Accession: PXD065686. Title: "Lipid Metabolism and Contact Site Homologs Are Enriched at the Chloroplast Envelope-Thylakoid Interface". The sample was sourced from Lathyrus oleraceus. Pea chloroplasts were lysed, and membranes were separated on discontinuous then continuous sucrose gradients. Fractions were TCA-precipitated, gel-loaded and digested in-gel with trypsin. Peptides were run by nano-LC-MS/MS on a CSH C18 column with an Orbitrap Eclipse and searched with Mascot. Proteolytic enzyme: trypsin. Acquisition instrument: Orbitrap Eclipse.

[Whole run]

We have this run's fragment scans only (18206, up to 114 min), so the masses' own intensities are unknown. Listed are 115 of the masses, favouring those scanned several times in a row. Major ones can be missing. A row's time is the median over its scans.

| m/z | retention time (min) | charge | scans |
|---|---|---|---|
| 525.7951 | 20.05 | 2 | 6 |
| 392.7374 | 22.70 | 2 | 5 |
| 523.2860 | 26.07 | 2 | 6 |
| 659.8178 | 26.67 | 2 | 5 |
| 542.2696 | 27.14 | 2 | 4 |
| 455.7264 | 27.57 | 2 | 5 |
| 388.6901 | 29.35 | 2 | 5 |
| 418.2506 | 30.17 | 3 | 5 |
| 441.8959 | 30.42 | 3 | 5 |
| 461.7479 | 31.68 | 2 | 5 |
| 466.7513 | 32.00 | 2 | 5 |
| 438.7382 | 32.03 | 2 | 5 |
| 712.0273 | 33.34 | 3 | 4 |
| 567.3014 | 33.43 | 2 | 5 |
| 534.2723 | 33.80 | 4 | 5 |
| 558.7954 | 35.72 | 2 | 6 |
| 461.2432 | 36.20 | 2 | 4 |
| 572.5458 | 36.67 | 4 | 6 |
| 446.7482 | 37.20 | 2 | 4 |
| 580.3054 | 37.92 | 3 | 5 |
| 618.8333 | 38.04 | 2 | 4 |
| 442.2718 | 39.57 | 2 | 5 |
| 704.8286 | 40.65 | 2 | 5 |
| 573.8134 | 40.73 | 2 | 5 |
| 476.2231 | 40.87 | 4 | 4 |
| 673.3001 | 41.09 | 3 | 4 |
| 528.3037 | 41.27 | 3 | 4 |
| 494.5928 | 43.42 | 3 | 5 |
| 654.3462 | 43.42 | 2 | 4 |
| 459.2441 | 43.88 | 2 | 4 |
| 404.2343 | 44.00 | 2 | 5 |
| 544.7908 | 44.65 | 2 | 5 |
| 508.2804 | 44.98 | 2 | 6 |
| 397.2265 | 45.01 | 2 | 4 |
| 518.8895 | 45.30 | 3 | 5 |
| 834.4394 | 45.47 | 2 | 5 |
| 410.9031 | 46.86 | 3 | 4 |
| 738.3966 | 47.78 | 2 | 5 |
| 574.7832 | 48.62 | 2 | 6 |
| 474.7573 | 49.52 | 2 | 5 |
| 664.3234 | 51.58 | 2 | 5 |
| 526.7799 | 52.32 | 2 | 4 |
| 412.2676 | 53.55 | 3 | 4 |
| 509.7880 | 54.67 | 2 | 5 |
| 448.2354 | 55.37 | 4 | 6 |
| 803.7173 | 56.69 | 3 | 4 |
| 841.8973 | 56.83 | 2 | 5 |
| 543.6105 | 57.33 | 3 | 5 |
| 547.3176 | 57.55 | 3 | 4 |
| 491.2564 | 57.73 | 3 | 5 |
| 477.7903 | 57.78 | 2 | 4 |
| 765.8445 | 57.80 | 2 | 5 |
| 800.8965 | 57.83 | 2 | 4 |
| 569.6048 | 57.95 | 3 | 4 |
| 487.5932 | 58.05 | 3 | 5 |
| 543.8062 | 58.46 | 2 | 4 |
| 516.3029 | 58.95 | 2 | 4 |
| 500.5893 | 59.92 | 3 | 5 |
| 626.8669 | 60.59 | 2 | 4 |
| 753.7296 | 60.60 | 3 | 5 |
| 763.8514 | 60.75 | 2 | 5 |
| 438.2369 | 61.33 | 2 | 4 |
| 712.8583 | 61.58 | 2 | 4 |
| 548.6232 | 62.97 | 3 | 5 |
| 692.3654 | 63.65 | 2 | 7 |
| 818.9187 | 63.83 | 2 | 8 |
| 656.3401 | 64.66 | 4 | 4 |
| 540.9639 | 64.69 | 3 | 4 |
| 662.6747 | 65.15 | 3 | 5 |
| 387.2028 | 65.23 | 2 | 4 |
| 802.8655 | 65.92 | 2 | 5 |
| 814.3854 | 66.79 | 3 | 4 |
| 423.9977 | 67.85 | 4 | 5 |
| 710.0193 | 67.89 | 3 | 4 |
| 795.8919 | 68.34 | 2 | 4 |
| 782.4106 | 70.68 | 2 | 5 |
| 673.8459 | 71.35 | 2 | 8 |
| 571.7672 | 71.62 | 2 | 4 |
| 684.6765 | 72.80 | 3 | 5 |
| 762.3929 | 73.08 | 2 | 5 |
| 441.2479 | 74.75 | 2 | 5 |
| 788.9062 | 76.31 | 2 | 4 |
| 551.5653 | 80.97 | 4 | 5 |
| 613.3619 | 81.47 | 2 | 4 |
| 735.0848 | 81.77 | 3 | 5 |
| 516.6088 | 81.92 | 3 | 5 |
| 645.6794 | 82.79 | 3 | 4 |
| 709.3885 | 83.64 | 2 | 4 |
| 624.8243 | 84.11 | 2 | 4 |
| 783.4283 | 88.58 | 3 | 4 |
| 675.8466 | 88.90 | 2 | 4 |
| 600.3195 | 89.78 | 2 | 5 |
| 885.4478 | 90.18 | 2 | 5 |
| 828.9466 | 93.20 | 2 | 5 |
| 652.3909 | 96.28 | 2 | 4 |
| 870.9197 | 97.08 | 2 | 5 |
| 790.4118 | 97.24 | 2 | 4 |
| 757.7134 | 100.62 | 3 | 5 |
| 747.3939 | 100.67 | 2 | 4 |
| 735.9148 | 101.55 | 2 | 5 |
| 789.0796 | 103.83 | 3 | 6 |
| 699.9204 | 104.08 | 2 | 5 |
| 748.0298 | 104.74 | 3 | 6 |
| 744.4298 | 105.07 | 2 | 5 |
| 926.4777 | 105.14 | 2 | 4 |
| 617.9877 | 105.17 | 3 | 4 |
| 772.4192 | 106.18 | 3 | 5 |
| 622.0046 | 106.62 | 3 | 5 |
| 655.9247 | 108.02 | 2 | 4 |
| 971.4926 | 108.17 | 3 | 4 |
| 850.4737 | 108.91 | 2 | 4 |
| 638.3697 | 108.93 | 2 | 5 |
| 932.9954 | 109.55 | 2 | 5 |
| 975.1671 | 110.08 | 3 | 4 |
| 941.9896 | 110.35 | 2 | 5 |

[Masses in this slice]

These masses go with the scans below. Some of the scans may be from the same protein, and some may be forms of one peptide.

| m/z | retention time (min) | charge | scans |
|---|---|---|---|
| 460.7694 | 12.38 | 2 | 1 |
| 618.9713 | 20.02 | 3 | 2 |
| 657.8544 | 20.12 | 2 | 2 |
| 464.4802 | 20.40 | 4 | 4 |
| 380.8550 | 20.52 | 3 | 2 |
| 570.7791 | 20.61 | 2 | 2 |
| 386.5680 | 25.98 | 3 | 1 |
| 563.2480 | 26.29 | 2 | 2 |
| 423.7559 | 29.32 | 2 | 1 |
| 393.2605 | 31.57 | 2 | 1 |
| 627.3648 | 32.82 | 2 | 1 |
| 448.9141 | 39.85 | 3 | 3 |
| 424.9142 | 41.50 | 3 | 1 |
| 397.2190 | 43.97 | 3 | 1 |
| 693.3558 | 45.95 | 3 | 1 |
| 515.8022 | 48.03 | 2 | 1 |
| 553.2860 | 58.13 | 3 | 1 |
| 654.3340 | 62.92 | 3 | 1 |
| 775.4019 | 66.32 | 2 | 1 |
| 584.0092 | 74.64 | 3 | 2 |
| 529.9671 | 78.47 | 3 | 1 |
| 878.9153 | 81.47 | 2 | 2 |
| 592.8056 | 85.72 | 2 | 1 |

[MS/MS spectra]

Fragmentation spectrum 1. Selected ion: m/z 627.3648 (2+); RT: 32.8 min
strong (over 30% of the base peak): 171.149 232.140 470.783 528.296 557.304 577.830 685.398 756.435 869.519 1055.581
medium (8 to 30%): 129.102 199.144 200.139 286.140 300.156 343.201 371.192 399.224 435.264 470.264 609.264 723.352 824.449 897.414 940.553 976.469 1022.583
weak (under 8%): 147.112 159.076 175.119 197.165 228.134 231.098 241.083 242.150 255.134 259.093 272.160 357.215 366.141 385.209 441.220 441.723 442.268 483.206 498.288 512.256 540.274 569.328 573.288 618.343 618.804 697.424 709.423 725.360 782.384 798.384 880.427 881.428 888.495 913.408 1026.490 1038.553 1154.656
Match: no confident match

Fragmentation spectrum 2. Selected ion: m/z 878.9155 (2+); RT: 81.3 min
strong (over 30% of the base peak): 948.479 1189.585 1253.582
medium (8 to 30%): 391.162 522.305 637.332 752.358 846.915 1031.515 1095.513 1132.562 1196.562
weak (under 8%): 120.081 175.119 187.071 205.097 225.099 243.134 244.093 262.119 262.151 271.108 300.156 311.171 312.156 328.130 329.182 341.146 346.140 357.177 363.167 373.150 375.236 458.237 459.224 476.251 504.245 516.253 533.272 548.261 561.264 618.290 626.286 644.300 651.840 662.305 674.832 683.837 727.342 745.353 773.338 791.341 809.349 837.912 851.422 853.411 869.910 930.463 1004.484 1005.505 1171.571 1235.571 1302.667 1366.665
Match: FGGELGTM[Oxidation]PVDDFISR
Estimated confidence: 99%
Alternatives: none
From: threonine--tRNA ligase (KIW84_053043, A0A9D5AG57)
Peak identities:
m/z 120.081: Imm-F
m/z 175.119: y1
m/z 187.071: internal GE
m/z 205.097: b2
m/z 243.134: internal EL
m/z 244.093: internal GGE
m/z 262.119: b3
m/z 262.151: y2
m/z 300.156: internal GEL
m/z 312.156: internal PVD
m/z 357.177: internal GGEL
m/z 363.167: a4
m/z 373.150: b4-H2O
m/z 375.236: y3
m/z 391.162: b4
m/z 476.251: a5
m/z 504.245: b5
m/z 522.305: y4
m/z 533.272: a6
m/z 548.261: y9++
m/z 561.264: b6
m/z 618.290: y11-H2O++
m/z 637.332: y5
m/z 644.300: b7-H2O
m/z 651.840: y12-CH4SO++
m/z 674.832: y12-H2O++
m/z 683.837: y12++
m/z 745.353: b8-CH4SO
m/z 752.358: y6
m/z 791.341: b8-H2O
m/z 809.349: b8
m/z 846.915: precursor-CH4SO++
m/z 851.422: y7
m/z 869.910: precursor-H2O++
m/z 930.463: y8-H2O
m/z 948.479: y8
m/z 1031.515: y9-CH4SO
m/z 1095.513: y9
m/z 1132.562: y10-CH4SO
m/z 1189.585: y11-CH4SO
m/z 1196.562: y10
m/z 1235.571: y11-H2O
m/z 1253.582: y11
m/z 1302.667: y12-CH4SO
m/z 1366.665: y12

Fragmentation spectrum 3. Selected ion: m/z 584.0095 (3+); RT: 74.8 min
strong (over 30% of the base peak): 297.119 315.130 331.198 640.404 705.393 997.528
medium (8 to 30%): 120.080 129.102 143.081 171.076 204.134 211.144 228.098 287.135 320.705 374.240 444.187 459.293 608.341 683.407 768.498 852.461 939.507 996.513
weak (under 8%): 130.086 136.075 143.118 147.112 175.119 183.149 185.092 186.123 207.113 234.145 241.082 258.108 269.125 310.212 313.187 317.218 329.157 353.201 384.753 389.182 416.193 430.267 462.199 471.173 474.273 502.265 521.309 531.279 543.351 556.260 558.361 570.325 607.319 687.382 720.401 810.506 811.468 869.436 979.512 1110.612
Match: KLGVDGIQEGIPLVPSK
Estimated confidence: 99%
Alternatives: none
From: Acetyl-coenzyme A carboxylase carboxyl transferase subunit alpha, chloroplastic (ACCA, Q41008)
Peak identities:
m/z 129.102: y1-H2O
m/z 130.086: y1-NH3
m/z 147.112: y1
m/z 234.145: y2
m/z 297.119: internal QEG-H2O
m/z 310.212: internal PLV
m/z 313.187: y3-H2O
m/z 315.130: internal QEG
m/z 320.705: y6++
m/z 331.198: y3
m/z 430.267: y4
m/z 543.351: y5
m/z 570.325: b6
m/z 640.404: y6
m/z 683.407: b7
m/z 810.506: y8
m/z 811.468: b8
m/z 979.512: b10-H2O
m/z 997.528: b10
m/z 1110.612: b11

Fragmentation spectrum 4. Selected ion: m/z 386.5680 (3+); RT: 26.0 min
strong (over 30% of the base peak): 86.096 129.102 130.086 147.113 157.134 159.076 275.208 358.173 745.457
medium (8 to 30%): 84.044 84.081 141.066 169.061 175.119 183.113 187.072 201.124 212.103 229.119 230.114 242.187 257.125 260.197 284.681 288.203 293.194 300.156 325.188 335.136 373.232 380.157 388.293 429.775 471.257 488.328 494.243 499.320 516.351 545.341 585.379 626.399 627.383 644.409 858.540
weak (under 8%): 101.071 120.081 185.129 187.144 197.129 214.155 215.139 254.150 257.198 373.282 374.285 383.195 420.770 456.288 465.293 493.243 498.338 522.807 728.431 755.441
Match: IDALTQQIKK
Estimated confidence: 99%
Alternatives: none
From: Acetyl-coenzyme A carboxylase carboxyl transferase subunit alpha, chloroplastic (ACCA, Q41008)
Peak identities:
m/z 84.044: Imm-Q-NH3
m/z 84.081: Imm-K-NH3
m/z 86.096: Imm-L/I
m/z 101.071: Imm-Q
m/z 129.102: y1-H2O
m/z 130.086: y1-NH3
m/z 147.113: y1
m/z 157.134: internal AL-CO
m/z 159.076: internal DA-CO
m/z 185.129: internal AL
m/z 187.072: internal DA
m/z 187.144: internal LT-CO
m/z 197.129: internal LT-H2O
m/z 201.124: a2
m/z 212.103: internal TQ-H2O
m/z 215.139: internal LT
m/z 229.119: b2
m/z 230.114: internal TQ
m/z 242.187: internal IK
m/z 257.125: internal QQ
m/z 257.198: y2-H2O
m/z 275.208: y2
m/z 300.156: b3
m/z 358.173: internal TQQ
m/z 373.232: y6++
m/z 388.293: y3
m/z 420.770: y7-H2O++
m/z 429.775: y7++
m/z 456.288: y8-H2O++
m/z 465.293: y8++
m/z 471.257: internal LTQQ
m/z 498.338: y4-H2O
m/z 499.320: y4-NH3
m/z 516.351: y4
m/z 522.807: y9++
m/z 627.383: y5-NH3
m/z 644.409: y5
m/z 728.431: y6-NH3
m/z 745.457: y6
m/z 858.540: y7

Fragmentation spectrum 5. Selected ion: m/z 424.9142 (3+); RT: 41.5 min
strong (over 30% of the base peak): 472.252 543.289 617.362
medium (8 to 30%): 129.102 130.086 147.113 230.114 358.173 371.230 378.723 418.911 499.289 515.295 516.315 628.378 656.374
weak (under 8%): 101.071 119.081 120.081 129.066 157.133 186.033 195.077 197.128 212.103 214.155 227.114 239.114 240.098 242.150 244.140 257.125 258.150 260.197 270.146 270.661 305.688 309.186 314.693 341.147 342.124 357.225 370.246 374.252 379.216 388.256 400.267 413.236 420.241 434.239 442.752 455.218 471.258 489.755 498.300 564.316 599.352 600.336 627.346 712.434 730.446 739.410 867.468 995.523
Match: SRIDALTQQIK
Estimated confidence: 99%
Alternatives: none
From: Acetyl-coenzyme A carboxylase carboxyl transferase subunit alpha, chloroplastic (ACCA, Q41008)
Peak identities:
m/z 101.071: Imm-Q
m/z 129.102: y1-H2O
m/z 130.086: y1-NH3
m/z 147.113: y1
m/z 212.103: internal TQ-H2O
m/z 214.155: internal QI-CO
m/z 227.114: b2-NH3
m/z 230.114: internal TQ
m/z 242.150: internal QI
m/z 244.140: b2
m/z 257.125: internal QQ
m/z 260.197: y2
m/z 309.186: y5++
m/z 357.225: b3
m/z 358.173: internal TQQ
m/z 370.246: y3-H2O
m/z 371.230: y3-NH3
m/z 379.216: b7++
m/z 388.256: y3
m/z 418.911: precursor-H2O+++
m/z 434.239: b8-H2O++
m/z 471.258: internal LTQQ
m/z 472.252: b4
m/z 499.289: y4-NH3
m/z 515.295: a5
m/z 516.315: y4
m/z 543.289: b5
m/z 599.352: y5-H2O
m/z 600.336: y5-NH3
m/z 617.362: y5
m/z 628.378: a6
m/z 656.374: b6
m/z 712.434: y6-H2O
m/z 730.446: y6
m/z 739.410: b7-H2O
m/z 867.468: b8-H2O
m/z 995.523: b9-H2O

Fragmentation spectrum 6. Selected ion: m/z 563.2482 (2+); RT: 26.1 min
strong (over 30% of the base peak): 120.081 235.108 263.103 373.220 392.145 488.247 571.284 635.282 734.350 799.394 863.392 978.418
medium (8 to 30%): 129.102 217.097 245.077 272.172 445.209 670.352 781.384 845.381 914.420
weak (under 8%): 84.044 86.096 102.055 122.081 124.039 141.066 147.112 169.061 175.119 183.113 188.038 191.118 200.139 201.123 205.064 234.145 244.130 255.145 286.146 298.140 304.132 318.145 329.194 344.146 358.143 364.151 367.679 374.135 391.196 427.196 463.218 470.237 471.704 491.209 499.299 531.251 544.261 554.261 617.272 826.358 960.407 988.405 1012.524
Match: FDEVM[Oxidation]DTPR
Estimated confidence: 99%
Alternatives: none
From: Acetyl-coenzyme A carboxylase carboxyl transferase subunit alpha, chloroplastic (ACCA, Q41008)
Peak identities:
m/z 84.044: Imm-E-H2O
m/z 102.055: Imm-E
m/z 120.081: Imm-F
m/z 175.119: y1
m/z 235.108: a2
m/z 245.077: internal DE
m/z 255.145: y2-NH3
m/z 263.103: b2
m/z 272.172: y2
m/z 286.146: y5-CH4SO++
m/z 318.145: y5++
m/z 344.146: internal DEV
m/z 364.151: a3
m/z 367.679: y6++
m/z 373.220: y3
m/z 374.135: b3-H2O
m/z 392.145: b3
m/z 463.218: a4
m/z 470.237: y4-H2O
m/z 488.247: y4
m/z 491.209: b4
m/z 531.251: precursor-CH4SO++
m/z 571.284: y5-CH4SO
m/z 617.272: y5-H2O
m/z 635.282: y5
m/z 670.352: y6-CH4SO
m/z 734.350: y6
m/z 799.394: y7-CH4SO
m/z 845.381: y7-H2O
m/z 863.392: y7
m/z 914.420: y8-CH4SO
m/z 960.407: y8-H2O
m/z 978.418: y8

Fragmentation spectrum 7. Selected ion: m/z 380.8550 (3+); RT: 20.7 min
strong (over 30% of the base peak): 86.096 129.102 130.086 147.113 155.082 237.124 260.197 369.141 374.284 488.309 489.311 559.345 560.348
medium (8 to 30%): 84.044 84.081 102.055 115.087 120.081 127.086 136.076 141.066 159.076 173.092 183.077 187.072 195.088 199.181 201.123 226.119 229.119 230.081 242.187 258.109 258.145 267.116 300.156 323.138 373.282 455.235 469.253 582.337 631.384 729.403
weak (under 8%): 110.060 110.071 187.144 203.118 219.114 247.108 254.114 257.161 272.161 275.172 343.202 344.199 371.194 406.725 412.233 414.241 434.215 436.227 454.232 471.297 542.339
Match: TYM[Oxidation]FIGHQK
Estimated confidence: 99%
Alternatives: none
From: Acetyl-coenzyme A carboxylase carboxyl transferase subunit alpha, chloroplastic (ACCA, Q41008)
Peak identities:
m/z 84.044: Imm-Q-NH3
m/z 84.081: Imm-K-NH3
m/z 86.096: Imm-L/I
m/z 110.071: Imm-H
m/z 120.081: Imm-F
m/z 129.102: y1-H2O
m/z 130.086: y1-NH3
m/z 136.076: Imm-Y
m/z 147.113: y1
m/z 237.124: a2
m/z 247.108: b2-H2O
m/z 257.161: y2-H2O
m/z 258.145: y2-NH3
m/z 275.172: y2
m/z 412.233: y3
m/z 469.253: y4
m/z 582.337: y5
m/z 729.403: y6

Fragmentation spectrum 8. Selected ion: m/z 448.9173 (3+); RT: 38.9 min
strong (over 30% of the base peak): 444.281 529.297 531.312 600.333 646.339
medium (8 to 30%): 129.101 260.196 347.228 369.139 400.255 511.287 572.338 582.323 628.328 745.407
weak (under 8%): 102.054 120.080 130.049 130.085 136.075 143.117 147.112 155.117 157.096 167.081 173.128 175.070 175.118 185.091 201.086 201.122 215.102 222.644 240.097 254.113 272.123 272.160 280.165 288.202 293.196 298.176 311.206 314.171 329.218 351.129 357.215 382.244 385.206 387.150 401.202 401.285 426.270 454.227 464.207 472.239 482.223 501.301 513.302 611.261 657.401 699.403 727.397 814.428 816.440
Match: KSLAEAVDSPSLK
Estimated confidence: 99%
Alternatives: none
From: Acetyl-coenzyme A carboxylase carboxyl transferase subunit alpha, chloroplastic (ACCA, Q41008)
Peak identities:
m/z 102.054: Imm-E
m/z 129.101: y1-H2O
m/z 130.085: y1-NH3
m/z 147.112: y1
m/z 157.096: internal SP-CO
m/z 167.081: internal SP-H2O
m/z 173.128: internal SL-CO
m/z 185.091: internal SP
m/z 201.086: internal AE
m/z 201.122: internal SL
m/z 215.102: internal VD
m/z 222.644: y4++
m/z 254.113: internal AEA-H2O
m/z 260.196: y2
m/z 272.123: internal AEA
m/z 272.160: internal SLA
m/z 280.165: internal PSL-H2O
m/z 298.176: internal PSL
m/z 311.206: b3-H2O
m/z 314.171: internal LAE
m/z 329.218: b3
m/z 347.228: y3
m/z 382.244: b4-H2O
m/z 385.206: internal LAEA
m/z 387.150: internal DSPS
m/z 400.255: b4
m/z 401.202: internal SLAE
m/z 426.270: y4-H2O
m/z 444.281: y4
m/z 501.301: a5
m/z 511.287: b5-H2O
m/z 513.302: y5-H2O
m/z 529.297: b5
m/z 531.312: y5
m/z 572.338: a6
m/z 582.323: b6-H2O
m/z 600.333: b6
m/z 628.328: y6-H2O
m/z 646.339: y6
m/z 699.403: b7
m/z 727.397: y7-H2O
m/z 745.407: y7
m/z 814.428: b8
m/z 816.440: y8

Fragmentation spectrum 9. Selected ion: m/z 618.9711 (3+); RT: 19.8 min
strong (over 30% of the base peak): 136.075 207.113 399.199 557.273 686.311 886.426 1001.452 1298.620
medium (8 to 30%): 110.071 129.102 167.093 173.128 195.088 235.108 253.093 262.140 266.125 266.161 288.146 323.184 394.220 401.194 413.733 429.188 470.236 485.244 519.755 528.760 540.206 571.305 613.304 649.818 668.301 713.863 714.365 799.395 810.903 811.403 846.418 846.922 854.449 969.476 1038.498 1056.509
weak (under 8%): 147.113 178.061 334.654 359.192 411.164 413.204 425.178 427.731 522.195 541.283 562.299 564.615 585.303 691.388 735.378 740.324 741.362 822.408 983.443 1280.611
Match: YAGHKPSIDSIESAHDK
Estimated confidence: 99%
Alternatives: none
From: Protein CHAPERONE-LIKE PROTEIN OF POR1, chloroplastic (KIW84_042961, A0A9D4XCA9)
Peak identities:
m/z 110.071: Imm-H
m/z 129.102: y1-H2O
m/z 136.075: Imm-Y
m/z 147.113: y1
m/z 167.093: internal GH-CO
m/z 195.088: internal GH
m/z 207.113: a2
m/z 235.108: b2
m/z 253.093: internal HD
m/z 262.140: y2
m/z 266.125: internal AGH
m/z 266.161: internal HK
m/z 323.184: internal GHK
m/z 334.654: y6-H2O++
m/z 394.220: internal AGHK
m/z 399.199: y3
m/z 401.194: a4
m/z 411.164: internal SAHD
m/z 413.204: internal PSID
m/z 425.178: internal ESAH
m/z 427.731: b8++
m/z 429.188: b4
m/z 470.236: y4
m/z 485.244: b9++
m/z 519.755: b10-H2O++
m/z 528.760: b10++
m/z 564.615: y16+++
m/z 585.303: b11++
m/z 649.818: b12++
m/z 668.301: y6-H2O
m/z 686.311: y6
m/z 713.863: y13++
m/z 714.365: y13++ 13C
m/z 741.362: b7
m/z 799.395: y7
m/z 810.903: y15++
m/z 811.403: y15++ 13C
m/z 846.418: y16++
m/z 846.922: y16++ 13C
m/z 854.449: b8
m/z 886.426: y8
m/z 969.476: b9
m/z 983.443: y9-H2O
m/z 1001.452: y9
m/z 1038.498: b10-H2O
m/z 1056.509: b10

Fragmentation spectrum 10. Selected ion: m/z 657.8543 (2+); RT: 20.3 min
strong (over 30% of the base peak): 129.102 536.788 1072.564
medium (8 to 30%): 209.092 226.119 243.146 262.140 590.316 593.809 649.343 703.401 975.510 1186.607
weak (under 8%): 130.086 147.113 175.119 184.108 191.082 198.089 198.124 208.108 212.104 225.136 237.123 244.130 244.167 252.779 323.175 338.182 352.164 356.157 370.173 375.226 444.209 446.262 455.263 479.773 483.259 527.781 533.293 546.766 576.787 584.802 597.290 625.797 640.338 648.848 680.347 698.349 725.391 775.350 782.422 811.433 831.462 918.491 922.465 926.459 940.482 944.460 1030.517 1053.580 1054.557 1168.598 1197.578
Match: KNPGSQIGSAIDK
Estimated confidence: 99%
Alternatives: none
From: Acetyl-coenzyme A carboxylase carboxyl transferase subunit alpha, chloroplastic (ACCA, Q41008)
Peak identities:
m/z 129.102: y1-H2O
m/z 130.086: y1-NH3
m/z 147.113: y1
m/z 184.108: internal NP-CO
m/z 212.104: internal NP
m/z 225.136: b2-H2O
m/z 226.119: b2-NH3
m/z 243.146: b2
m/z 244.130: y2-H2O
m/z 262.140: y2
m/z 323.175: b3-NH3
m/z 356.157: internal NPGS
m/z 370.173: internal PGSQ
m/z 375.226: y3
m/z 446.262: y4
m/z 483.259: internal PGSQI
m/z 527.781: y11-H2O++
m/z 533.293: y5
m/z 536.788: y11++
m/z 584.802: b12++
m/z 590.316: y6
m/z 593.809: y12++
m/z 648.848: precursor-H2O++
m/z 649.343: precursor-NH3++
m/z 703.401: y7
m/z 725.391: b7
m/z 782.422: b8
m/z 831.462: y8
m/z 918.491: y9
m/z 940.482: b10
m/z 975.510: y10
m/z 1053.580: b11
m/z 1054.557: y11-H2O
m/z 1072.564: y11
m/z 1168.598: b12
m/z 1186.607: y12

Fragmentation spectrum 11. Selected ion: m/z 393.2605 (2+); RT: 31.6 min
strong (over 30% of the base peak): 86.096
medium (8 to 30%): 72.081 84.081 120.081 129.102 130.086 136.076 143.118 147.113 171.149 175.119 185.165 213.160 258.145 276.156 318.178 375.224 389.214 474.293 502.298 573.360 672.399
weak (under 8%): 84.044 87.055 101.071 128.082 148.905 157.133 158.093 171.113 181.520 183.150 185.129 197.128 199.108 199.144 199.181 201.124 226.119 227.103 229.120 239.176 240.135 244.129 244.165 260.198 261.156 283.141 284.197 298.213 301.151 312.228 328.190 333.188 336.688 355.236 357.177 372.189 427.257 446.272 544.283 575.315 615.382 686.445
Match: VLVVVEK
Estimated confidence: 99%
Alternatives: none
From: Protein ABCI7, chloroplastic (KIW84_025091, A0A9D4YJF2)
Peak identities:
m/z 72.081: Imm-V
m/z 84.044: Imm-E-H2O
m/z 84.081: Imm-K-NH3
m/z 86.096: Imm-L/I
m/z 129.102: y1-H2O
m/z 130.086: y1-NH3
m/z 147.113: y1
m/z 171.149: internal VV-CO
m/z 185.165: a2
m/z 199.144: internal VV
m/z 201.124: internal VE-CO
m/z 213.160: b2
m/z 229.120: internal VE
m/z 258.145: y2-H2O
m/z 276.156: y2
m/z 298.213: internal VVV
m/z 312.228: b3
m/z 375.224: y3
m/z 427.257: internal VVVE
m/z 474.293: y4
m/z 573.360: y5
m/z 686.445: y6

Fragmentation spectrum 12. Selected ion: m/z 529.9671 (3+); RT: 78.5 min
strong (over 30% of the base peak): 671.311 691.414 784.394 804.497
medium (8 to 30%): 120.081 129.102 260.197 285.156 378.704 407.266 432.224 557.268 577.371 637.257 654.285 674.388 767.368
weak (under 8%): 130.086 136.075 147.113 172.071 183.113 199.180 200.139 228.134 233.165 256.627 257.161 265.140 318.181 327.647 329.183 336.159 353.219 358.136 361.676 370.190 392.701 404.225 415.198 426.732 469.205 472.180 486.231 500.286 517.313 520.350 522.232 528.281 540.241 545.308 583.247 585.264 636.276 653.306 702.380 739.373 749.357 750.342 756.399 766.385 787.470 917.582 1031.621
Match: AKDNGANIINGLFLK
Estimated confidence: 99%
Alternatives: none
From: Geranylgeranyl diphosphate reductase, chloroplastic (KIW84_041657, A0A9D4XD85)
Peak identities:
m/z 120.081: Imm-F
m/z 129.102: y1-H2O
m/z 130.086: y1-NH3
m/z 147.113: y1
m/z 172.071: internal NG
m/z 183.113: b2-NH3
m/z 200.139: b2
m/z 228.134: internal NI
m/z 260.197: y2
m/z 285.156: internal ING
m/z 318.181: internal GLF
m/z 327.647: b7-NH3++
m/z 336.159: b7++
m/z 358.136: internal DNGA
m/z 392.701: b8++
m/z 407.266: y3
m/z 432.224: internal NGLF
m/z 469.205: b5-NH3
m/z 486.231: b5
m/z 520.350: y4
m/z 540.241: b6-NH3
m/z 557.268: b6
m/z 577.371: y5
m/z 653.306: b7-H2O
m/z 654.285: b7-NH3
m/z 671.311: b7
m/z 674.388: y6-NH3
m/z 691.414: y6
m/z 756.399: a8
m/z 766.385: b8-H2O
m/z 767.368: b8-NH3
m/z 784.394: b8
m/z 787.470: y7-NH3
m/z 804.497: y7
m/z 917.582: y8
m/z 1031.621: y9

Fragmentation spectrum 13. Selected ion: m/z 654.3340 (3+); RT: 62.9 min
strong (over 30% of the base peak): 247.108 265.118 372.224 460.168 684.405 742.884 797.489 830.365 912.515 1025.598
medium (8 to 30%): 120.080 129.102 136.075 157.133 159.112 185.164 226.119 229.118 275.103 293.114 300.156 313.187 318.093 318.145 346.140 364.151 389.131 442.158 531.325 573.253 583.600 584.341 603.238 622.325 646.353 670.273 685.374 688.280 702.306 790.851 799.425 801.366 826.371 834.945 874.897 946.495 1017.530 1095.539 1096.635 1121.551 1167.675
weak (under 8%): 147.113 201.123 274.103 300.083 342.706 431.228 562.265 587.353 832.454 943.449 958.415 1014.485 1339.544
Match: EYAIDSDAALDLPSKPQK
Estimated confidence: 99%
Alternatives: none
From: Glutathione reductase, chloroplastic/mitochondrial (GR, P27456)
Peak identities:
m/z 129.102: y1-H2O
m/z 136.075: Imm-Y
m/z 147.113: y1
m/z 201.123: internal ID-CO
m/z 226.119: internal PQ
m/z 229.118: internal ID
m/z 265.118: a2
m/z 274.103: internal SDA
m/z 275.103: b2-H2O
m/z 293.114: b2
m/z 300.083: internal DSD-H2O
m/z 300.156: internal AID
m/z 313.187: internal PSK
m/z 318.093: internal DSD
m/z 342.706: y6++
m/z 346.140: b3-H2O
m/z 364.151: b3
m/z 372.224: y3
m/z 389.131: internal DSDA
m/z 584.341: y11++
m/z 587.353: y5
m/z 684.405: y6
m/z 685.374: y13++
m/z 742.884: y14++
m/z 797.489: y7
m/z 799.425: y15++
m/z 834.945: y16++
m/z 912.515: y8
m/z 1025.598: y9
m/z 1096.635: y10
m/z 1167.675: y11

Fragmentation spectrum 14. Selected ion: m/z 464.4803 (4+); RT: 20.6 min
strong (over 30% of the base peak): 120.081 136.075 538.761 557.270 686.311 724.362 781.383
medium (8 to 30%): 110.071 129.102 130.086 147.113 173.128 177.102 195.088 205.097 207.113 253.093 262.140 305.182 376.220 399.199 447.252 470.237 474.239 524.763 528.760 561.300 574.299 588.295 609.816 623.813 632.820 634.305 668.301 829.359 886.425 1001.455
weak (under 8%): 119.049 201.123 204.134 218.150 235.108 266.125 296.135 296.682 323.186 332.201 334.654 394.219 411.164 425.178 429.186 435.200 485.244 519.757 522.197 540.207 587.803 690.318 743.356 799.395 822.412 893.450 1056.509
The same neutral mass as scan 9, at another charge. The peaks in common include that scan's y1, y2, y3, y4, y6, y7, y8 and y9.
Match: YAGHKPSIDSIESAHDK
Estimated confidence: 99%
Alternatives: none
From: Protein CHAPERONE-LIKE PROTEIN OF POR1, chloroplastic (KIW84_042961, A0A9D4XCA9)
Peak identities:
m/z 110.071: Imm-H
m/z 129.102: y1-H2O
m/z 130.086: y1-NH3
m/z 136.075: Imm-Y
m/z 147.113: y1
m/z 173.128: internal SI-CO
m/z 195.088: internal GH
m/z 201.123: internal SI
m/z 207.113: a2
m/z 235.108: b2
m/z 253.093: internal HD
m/z 262.140: y2
m/z 266.125: internal AGH
m/z 296.135: internal SAH
m/z 323.186: internal GHK
m/z 334.654: y6-H2O++
m/z 394.219: internal AGHK
m/z 399.199: y3
m/z 411.164: internal SAHD
m/z 425.178: internal ESAH
m/z 429.186: b4
m/z 435.200: y8-NH3++
m/z 470.237: y4
m/z 485.244: b9++
m/z 519.757: b10-H2O++
m/z 528.760: b10++
m/z 557.270: y5
m/z 668.301: y6-H2O
m/z 686.311: y6
m/z 781.383: y7-H2O
m/z 799.395: y7
m/z 886.425: y8
m/z 1001.455: y9
m/z 1056.509: b10
Another precursor seems to contribute: FGYNAATGK (2+), giving y2 204.134, b2 205.097, y3 305.182, y4 376.220, y6 561.300, y7 724.362

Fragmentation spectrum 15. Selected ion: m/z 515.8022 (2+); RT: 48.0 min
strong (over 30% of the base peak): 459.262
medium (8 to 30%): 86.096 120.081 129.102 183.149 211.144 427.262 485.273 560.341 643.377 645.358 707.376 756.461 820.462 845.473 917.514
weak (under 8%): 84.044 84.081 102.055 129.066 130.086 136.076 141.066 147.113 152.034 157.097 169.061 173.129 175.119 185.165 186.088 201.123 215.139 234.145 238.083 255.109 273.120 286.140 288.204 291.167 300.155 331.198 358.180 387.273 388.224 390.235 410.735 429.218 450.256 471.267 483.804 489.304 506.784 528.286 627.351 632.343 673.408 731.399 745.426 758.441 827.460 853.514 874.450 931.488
Match: IPLM[Oxidation]AVVGSK
Estimated confidence: 99%
Alternatives: none
From: threonine--tRNA ligase (KIW84_053043, A0A9D5AG57)
Peak identities:
m/z 84.081: Imm-K-NH3
m/z 86.096: Imm-L/I
m/z 129.102: y1-H2O
m/z 130.086: y1-NH3
m/z 147.113: y1
m/z 157.097: internal VG
m/z 183.149: a2
m/z 211.144: b2
m/z 234.145: y2
m/z 291.167: y3
m/z 358.180: internal PLM[Oxidation]
m/z 390.235: y4
m/z 410.735: y8++
m/z 427.262: y9-CH4SO++
m/z 429.218: internal PLM[Oxidation]A
m/z 450.256: y9-H2O++
m/z 459.262: y9++
m/z 471.267: b4
m/z 483.804: precursor-CH4SO++
m/z 489.304: y5
m/z 528.286: internal PLM[Oxidation]AV
m/z 560.341: y6
m/z 627.351: internal PLM[Oxidation]AVV
m/z 643.377: y7-CH4SO
m/z 707.376: y7
m/z 756.461: y8-CH4SO
m/z 820.462: y8
m/z 853.514: y9-CH4SO
m/z 917.514: y9

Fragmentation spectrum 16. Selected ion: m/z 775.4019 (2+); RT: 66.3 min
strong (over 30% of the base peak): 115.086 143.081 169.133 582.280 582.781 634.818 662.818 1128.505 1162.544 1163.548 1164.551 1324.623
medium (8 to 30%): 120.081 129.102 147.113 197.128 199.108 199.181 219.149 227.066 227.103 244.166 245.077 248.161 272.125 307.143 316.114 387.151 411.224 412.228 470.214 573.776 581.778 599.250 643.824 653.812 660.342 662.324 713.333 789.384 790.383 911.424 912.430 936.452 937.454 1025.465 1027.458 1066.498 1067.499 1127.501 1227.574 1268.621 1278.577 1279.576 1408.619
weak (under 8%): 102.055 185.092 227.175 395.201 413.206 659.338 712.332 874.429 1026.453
Match: ILPVTDAQLEYC[Carbamidomethyl]K
Estimated confidence: 90%
Alternatives: none
From: threonine--tRNA ligase (KIW84_053043, A0A9D5AG57)
Peak identities:
m/z 102.055: Imm-E
m/z 129.102: y1-H2O
m/z 147.113: y1
m/z 199.181: a2
m/z 227.175: b2
m/z 307.143: y2
m/z 470.214: y3
m/z 599.250: y4
m/z 662.324: y11++
m/z 712.332: y5
m/z 911.424: y7
m/z 1026.453: y8
m/z 1127.501: y9

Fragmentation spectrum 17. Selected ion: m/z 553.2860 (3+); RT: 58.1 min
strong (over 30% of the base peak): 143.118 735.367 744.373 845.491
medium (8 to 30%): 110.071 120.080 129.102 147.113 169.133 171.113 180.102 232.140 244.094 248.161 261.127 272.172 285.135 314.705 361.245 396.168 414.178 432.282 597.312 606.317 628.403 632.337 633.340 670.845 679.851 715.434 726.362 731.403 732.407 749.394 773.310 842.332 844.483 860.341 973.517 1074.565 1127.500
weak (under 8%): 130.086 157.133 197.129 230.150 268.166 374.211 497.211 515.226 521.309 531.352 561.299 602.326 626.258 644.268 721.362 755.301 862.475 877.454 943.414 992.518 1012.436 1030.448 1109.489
Match: GIEFHTEESPVAITK
Estimated confidence: 99%
Alternatives: none
From: Glutathione reductase, chloroplastic/mitochondrial (GR, P27456)
Peak identities:
m/z 110.071: Imm-H
m/z 120.080: Imm-F
m/z 129.102: y1-H2O
m/z 130.086: y1-NH3
m/z 143.118: a2
m/z 147.113: y1
m/z 169.133: internal PV-CO
m/z 171.113: b2
m/z 197.129: internal PV
m/z 230.150: y2-H2O
m/z 248.161: y2
m/z 268.166: internal PVA
m/z 285.135: internal FH
m/z 314.705: y6++
m/z 361.245: y3
m/z 396.168: internal EFH-H2O
m/z 414.178: internal EFH
m/z 432.282: y4
m/z 515.226: internal EFHT
m/z 531.352: y5
m/z 597.312: y11-H2O++
m/z 606.317: y11++
m/z 628.403: y6
m/z 670.845: y12-H2O++
m/z 679.851: y12++
m/z 715.434: y7
m/z 735.367: y13-H2O++
m/z 744.373: y13++
m/z 844.483: y8
m/z 943.414: b8
m/z 973.517: y9
m/z 1012.436: b9-H2O
m/z 1030.448: b9
m/z 1074.565: y10
m/z 1109.489: b10-H2O
m/z 1127.500: b10

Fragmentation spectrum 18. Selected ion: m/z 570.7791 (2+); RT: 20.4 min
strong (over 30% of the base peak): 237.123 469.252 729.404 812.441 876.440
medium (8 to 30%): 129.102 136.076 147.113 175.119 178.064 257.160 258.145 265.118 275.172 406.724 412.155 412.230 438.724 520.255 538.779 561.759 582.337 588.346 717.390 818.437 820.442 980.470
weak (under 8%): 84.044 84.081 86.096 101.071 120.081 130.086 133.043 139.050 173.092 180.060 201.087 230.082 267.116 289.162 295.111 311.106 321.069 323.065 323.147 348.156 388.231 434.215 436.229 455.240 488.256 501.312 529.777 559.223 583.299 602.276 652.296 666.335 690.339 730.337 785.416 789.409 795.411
The same neutral mass as scan 7, in a different charge state and at about the same time. The peaks in common include that scan's y1, y2, y3, y4, y5 and y6.
Match: TYM[Oxidation]FIGHQK
Estimated confidence: 99%
Alternatives: none
From: Acetyl-coenzyme A carboxylase carboxyl transferase subunit alpha, chloroplastic (ACCA, Q41008)
Peak identities:
m/z 84.044: Imm-Q-NH3
m/z 84.081: Imm-K-NH3
m/z 86.096: Imm-L/I
m/z 101.071: Imm-Q
m/z 120.081: Imm-F
m/z 129.102: y1-H2O
m/z 130.086: y1-NH3
m/z 136.076: Imm-Y
m/z 147.113: y1
m/z 237.123: a2
m/z 257.160: y2-H2O
m/z 258.145: y2-NH3
m/z 265.118: b2
m/z 267.116: internal M[Oxidation]F-CO
m/z 275.172: y2
m/z 295.111: internal M[Oxidation]F
m/z 311.106: internal YM[Oxidation]
m/z 323.147: internal GHQ
m/z 348.156: b3-CH4SO
m/z 406.724: y7-CH4SO++
m/z 412.155: b3
m/z 412.230: y3
m/z 436.229: internal IGHQ
m/z 438.724: y7++
m/z 455.240: internal FIGH
m/z 469.252: y4
m/z 488.256: y8-CH4SO++
m/z 520.255: y8++
m/z 538.779: precursor-CH4SO++
m/z 559.223: b4
m/z 582.337: y5
m/z 729.404: y6
m/z 812.441: y7-CH4SO
m/z 876.440: y7
Another precursor seems to contribute: C[Carbamidomethyl]C[Carbamidomethyl]TESLVNR (2+), giving y1 175.119, y2 289.162, b2 321.069, y3 388.231, y4 501.312, y5 588.346, y6 717.390, y7 818.437

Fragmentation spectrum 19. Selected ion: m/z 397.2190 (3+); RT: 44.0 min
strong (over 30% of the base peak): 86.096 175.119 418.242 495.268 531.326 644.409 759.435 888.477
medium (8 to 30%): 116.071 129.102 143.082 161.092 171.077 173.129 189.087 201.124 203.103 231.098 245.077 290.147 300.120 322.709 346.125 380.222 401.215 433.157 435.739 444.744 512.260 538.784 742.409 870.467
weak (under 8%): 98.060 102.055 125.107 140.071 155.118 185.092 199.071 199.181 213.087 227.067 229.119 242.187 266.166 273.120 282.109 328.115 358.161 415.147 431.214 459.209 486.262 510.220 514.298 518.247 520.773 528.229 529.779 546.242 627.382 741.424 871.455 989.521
Match: LSTEDLIKDR
Estimated confidence: 99%
Alternatives: none
From: Acetyl-coenzyme A carboxylase carboxyl transferase subunit alpha, chloroplastic (ACCA, Q41008)
Peak identities:
m/z 86.096: Imm-L/I
m/z 102.055: Imm-E
m/z 161.092: internal ST-CO
m/z 171.077: internal ST-H2O
m/z 173.129: a2
m/z 175.119: y1
m/z 189.087: internal ST
m/z 201.124: b2
m/z 203.103: internal TE-CO
m/z 213.087: internal TE-H2O
m/z 227.067: internal ED-H2O
m/z 229.119: internal DL
m/z 231.098: internal TE
m/z 242.187: internal IK
m/z 245.077: internal ED
m/z 266.166: y4++
m/z 273.120: y2-NH3
m/z 290.147: y2
m/z 322.709: y5++
m/z 328.115: internal TED-H2O
m/z 346.125: internal TED
m/z 358.161: internal EDL
m/z 380.222: y6++
m/z 401.215: y3-NH3
m/z 418.242: y3
m/z 431.214: b4
m/z 433.157: internal STED
m/z 435.739: y7-H2O++
m/z 444.744: y7++
m/z 459.209: internal TEDL
m/z 486.262: y8-H2O++
m/z 495.268: y8++
m/z 514.298: y4-NH3
m/z 518.247: a5
m/z 528.229: b5-H2O
m/z 529.779: y9-H2O++
m/z 531.326: y4
m/z 538.784: y9++
m/z 546.242: b5
m/z 627.382: y5-NH3
m/z 644.409: y5
m/z 741.424: y6-H2O
m/z 742.409: y6-NH3
m/z 759.435: y6
m/z 870.467: y7-H2O
m/z 871.455: y7-NH3
m/z 888.477: y7
m/z 989.521: y8

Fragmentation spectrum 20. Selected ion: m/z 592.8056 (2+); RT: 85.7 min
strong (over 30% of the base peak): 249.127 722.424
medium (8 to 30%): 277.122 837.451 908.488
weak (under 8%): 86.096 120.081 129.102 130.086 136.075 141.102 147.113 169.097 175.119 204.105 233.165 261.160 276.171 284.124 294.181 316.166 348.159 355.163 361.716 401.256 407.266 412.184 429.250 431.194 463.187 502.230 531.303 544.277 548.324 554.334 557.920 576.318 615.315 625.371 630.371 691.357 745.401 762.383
Match: M[Dioxidation]LADPAFLFK
Estimated confidence: 85%
Alternatives: none
From: Protein RETICULATA, chloroplastic (KIW84_034296, A0A9D4Y2F9)
Peak identities:
m/z 86.096: Imm-L/I
m/z 120.081: Imm-F
m/z 129.102: y1-H2O
m/z 130.086: y1-NH3
m/z 141.102: internal PA-CO
m/z 147.113: y1
m/z 169.097: internal PA
m/z 233.165: internal FL-CO
m/z 249.127: a2
m/z 261.160: internal FL
m/z 276.171: y2-H2O
m/z 277.122: b2
m/z 284.124: internal ADP
m/z 294.181: y2
m/z 316.166: internal PAF
m/z 348.159: b3
m/z 355.163: internal ADPA
m/z 361.716: y6++
m/z 407.266: y3
m/z 429.250: internal PAFL
m/z 431.194: internal DPAF
m/z 463.187: b4
m/z 554.334: y4
m/z 576.318: internal PAFLF
m/z 625.371: y5
m/z 722.424: y6
m/z 837.451: y7
m/z 908.488: y8

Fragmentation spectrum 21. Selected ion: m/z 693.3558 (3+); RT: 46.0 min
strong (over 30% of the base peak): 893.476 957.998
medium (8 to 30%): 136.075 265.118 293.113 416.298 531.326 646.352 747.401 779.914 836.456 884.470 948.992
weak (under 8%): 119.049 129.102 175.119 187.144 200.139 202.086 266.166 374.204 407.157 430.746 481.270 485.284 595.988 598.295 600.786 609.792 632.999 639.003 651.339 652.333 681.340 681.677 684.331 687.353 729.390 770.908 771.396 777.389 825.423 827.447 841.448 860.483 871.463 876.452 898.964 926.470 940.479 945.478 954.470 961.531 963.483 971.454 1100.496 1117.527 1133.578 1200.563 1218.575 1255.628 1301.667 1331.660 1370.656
Match: YENLTRPAGDTLTDDKLR
Estimated confidence: 99%
Alternatives: none
From: Acetyl-coenzyme A carboxylase carboxyl transferase subunit alpha, chloroplastic (ACCA, Q41008)
Peak identities:
m/z 136.075: Imm-Y
m/z 175.119: y1
m/z 200.139: y3-NH3++
m/z 265.118: a2
m/z 266.166: y4++
m/z 293.113: b2
m/z 374.204: y6++
m/z 407.157: b3
m/z 416.298: y3
m/z 430.746: y7++
m/z 481.270: y8++
m/z 485.284: internal NLTR
m/z 531.326: y4
m/z 595.988: y16+++
m/z 600.786: b11-H2O++
m/z 609.792: b11++
m/z 639.003: y17+++
m/z 646.352: y5
m/z 651.339: y12++
m/z 687.353: precursor-H2O+++
m/z 729.390: y13++
m/z 747.401: y6
m/z 770.908: y14-H2O++
m/z 771.396: y14-NH3++
m/z 777.389: b6
m/z 779.914: y14++
m/z 827.447: y15-H2O++
m/z 836.456: y15++
m/z 860.483: y7
m/z 884.470: y16-H2O++
m/z 893.476: y16++
m/z 945.478: b8
m/z 948.992: y17-H2O++
m/z 957.998: y17++
m/z 961.531: y8
m/z 1100.496: b10-NH3
m/z 1117.527: b10
m/z 1133.578: y10
m/z 1200.563: b11-H2O
m/z 1218.575: b11
m/z 1301.667: y12
m/z 1331.660: b12

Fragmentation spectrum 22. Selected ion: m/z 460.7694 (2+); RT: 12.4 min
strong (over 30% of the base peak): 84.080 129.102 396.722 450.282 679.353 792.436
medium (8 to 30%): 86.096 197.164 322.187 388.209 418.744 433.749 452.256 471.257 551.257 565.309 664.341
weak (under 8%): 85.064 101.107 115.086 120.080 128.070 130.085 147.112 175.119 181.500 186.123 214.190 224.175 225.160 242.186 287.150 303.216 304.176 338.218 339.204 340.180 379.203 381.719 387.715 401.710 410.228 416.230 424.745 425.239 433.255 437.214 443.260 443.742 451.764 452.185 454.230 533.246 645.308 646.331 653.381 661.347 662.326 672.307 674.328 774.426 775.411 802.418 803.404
Match: KINDFRK
Estimated confidence: 99%
Alternatives: none
From: Acetyl-coenzyme A carboxylase carboxyl transferase subunit alpha, chloroplastic (ACCA, Q41008)
Peak identities:
m/z 84.080: Imm-K-NH3
m/z 86.096: Imm-L/I
m/z 101.107: a1
m/z 120.080: Imm-F
m/z 129.102: y1-H2O
m/z 130.085: y1-NH3
m/z 147.112: y1
m/z 214.190: a2
m/z 224.175: b2-H2O
m/z 225.160: b2-NH3
m/z 242.186: b2
m/z 303.216: y2
m/z 304.176: internal FR
m/z 338.218: b3-H2O
m/z 339.204: b3-NH3
m/z 340.180: y5++
m/z 379.203: b6-NH3++
m/z 387.715: b6++
m/z 388.209: y6-NH3++
m/z 396.722: y6++
m/z 433.255: y3-NH3
m/z 443.260: a4
m/z 450.282: y3
m/z 451.764: precursor-H2O++
m/z 452.256: precursor-NH3++
m/z 454.230: b4-NH3
m/z 471.257: b4
m/z 533.246: internal NDFR
m/z 565.309: y4
m/z 661.347: y5-H2O
m/z 662.326: y5-NH3
m/z 679.353: y5
m/z 774.426: b6
m/z 775.411: y6-NH3
m/z 792.436: y6

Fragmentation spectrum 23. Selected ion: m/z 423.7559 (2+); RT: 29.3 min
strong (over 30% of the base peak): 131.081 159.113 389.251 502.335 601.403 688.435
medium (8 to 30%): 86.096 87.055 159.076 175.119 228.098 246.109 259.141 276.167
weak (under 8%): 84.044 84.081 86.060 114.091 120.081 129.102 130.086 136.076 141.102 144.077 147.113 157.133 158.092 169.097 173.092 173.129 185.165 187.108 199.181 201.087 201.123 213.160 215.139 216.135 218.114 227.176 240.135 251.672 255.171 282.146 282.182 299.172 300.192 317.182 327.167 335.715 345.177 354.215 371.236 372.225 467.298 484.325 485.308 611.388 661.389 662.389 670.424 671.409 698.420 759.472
Match: SASVLLTR
Estimated confidence: 99%
Alternatives: none
From: Uncharacterized protein (KIW84_051591, A0A9D4WMH7)
Peak identities:
m/z 86.096: Imm-L/I
m/z 131.081: a2
m/z 158.092: y1-NH3
m/z 159.076: b2
m/z 159.113: internal SV-CO
m/z 169.097: internal SV-H2O
m/z 175.119: y1
m/z 185.165: internal VL-CO
m/z 187.108: internal SV
m/z 199.181: internal LL-CO
m/z 213.160: internal VL
m/z 215.139: internal LT
m/z 218.114: a3
m/z 227.176: internal LL
m/z 228.098: b3-H2O
m/z 246.109: b3
m/z 251.672: y4++
m/z 259.141: y2-NH3
m/z 276.167: y2
m/z 282.182: internal SVL-H2O
m/z 300.192: internal SVL
m/z 317.182: a4
m/z 327.167: b4-H2O
m/z 335.715: y6-H2O++
m/z 345.177: b4
m/z 372.225: y3-NH3
m/z 389.251: y3
m/z 484.325: y4-H2O
m/z 485.308: y4-NH3
m/z 502.335: y4
m/z 601.403: y5
m/z 670.424: y6-H2O
m/z 671.409: y6-NH3
m/z 688.435: y6
m/z 759.472: y7

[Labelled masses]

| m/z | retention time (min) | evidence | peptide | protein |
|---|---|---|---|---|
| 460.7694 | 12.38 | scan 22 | KINDFRK | ACCA |
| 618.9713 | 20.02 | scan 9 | YAGHKPSIDSIESAHDK | Protein CHAPERONE-LIKE PROTEIN OF POR1, chloroplastic (A0A9D4XCA9) |
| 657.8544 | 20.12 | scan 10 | KNPGSQIGSAIDK | ACCA |
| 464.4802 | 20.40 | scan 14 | YAGHKPSIDSIESAHDK | Protein CHAPERONE-LIKE PROTEIN OF POR1, chloroplastic (A0A9D4XCA9) |
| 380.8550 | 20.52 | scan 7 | TYM[Oxidation]FIGHQK | ACCA |
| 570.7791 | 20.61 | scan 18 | TYM[Oxidation]FIGHQK | ACCA |
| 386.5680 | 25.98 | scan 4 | IDALTQQIKK | ACCA |
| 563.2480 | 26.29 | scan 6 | FDEVM[Oxidation]DTPR | ACCA |
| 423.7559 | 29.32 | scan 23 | SASVLLTR | Uncharacterized protein (A0A9D4WMH7) |
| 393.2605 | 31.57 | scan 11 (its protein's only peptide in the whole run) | VLVVVEK | Protein ABCI7, chloroplastic (A0A9D4YJF2) (rests on one peptide) |
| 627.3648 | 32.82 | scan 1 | not assigned | - |
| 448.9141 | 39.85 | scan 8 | KSLAEAVDSPSLK | ACCA |
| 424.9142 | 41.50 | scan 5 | SRIDALTQQIK | ACCA |
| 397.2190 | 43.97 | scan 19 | LSTEDLIKDR | ACCA |
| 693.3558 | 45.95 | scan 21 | YENLTRPAGDTLTDDKLR | ACCA |
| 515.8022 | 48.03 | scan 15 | IPLM[Oxidation]AVVGSK | threonine--tRNA ligase (A0A9D5AG57) |
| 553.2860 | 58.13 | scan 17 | GIEFHTEESPVAITK | GR |
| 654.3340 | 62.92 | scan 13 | EYAIDSDAALDLPSKPQK | GR |
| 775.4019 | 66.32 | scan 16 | ILPVTDAQLEYC[Carbamidomethyl]K | threonine--tRNA ligase (A0A9D5AG57) |
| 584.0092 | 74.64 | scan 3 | KLGVDGIQEGIPLVPSK | ACCA |
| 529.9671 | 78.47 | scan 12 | AKDNGANIINGLFLK | Geranylgeranyl diphosphate reductase, chloroplastic (A0A9D4XD85) |
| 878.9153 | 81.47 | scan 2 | FGGELGTM[Oxidation]PVDDFISR | threonine--tRNA ligase (A0A9D5AG57) |
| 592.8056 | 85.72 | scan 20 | M[Dioxidation]LADPAFLFK | Protein RETICULATA, chloroplastic (A0A9D4Y2F9) |

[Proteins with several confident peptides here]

- Scans 2, 15 and 16: 3 peptides of threonine--tRNA ligase (KIW84_053043, A0A9D5AG57). These scans cover residues 561-573, 606-615 and 628-643 of its 654 residues.
- Scans 3, 4, 5, 6, 7, 8, 10, 18, 19, 21 and 22: 10 peptides of Acetyl-coenzyme A carboxylase carboxyl transferase subunit alpha, chloroplastic (ACCA, Q41008). These scans cover residues 105-111, 196-204, 384-393, 399-415, 462-474, 699-707, 822-845 and 848-865 of its 875 residues.
- Scans 13 and 17: 2 peptides of Glutathione reductase, chloroplastic/mitochondrial (GR, P27456). These scans cover residues 231-248 and 301-315 of its 552 residues.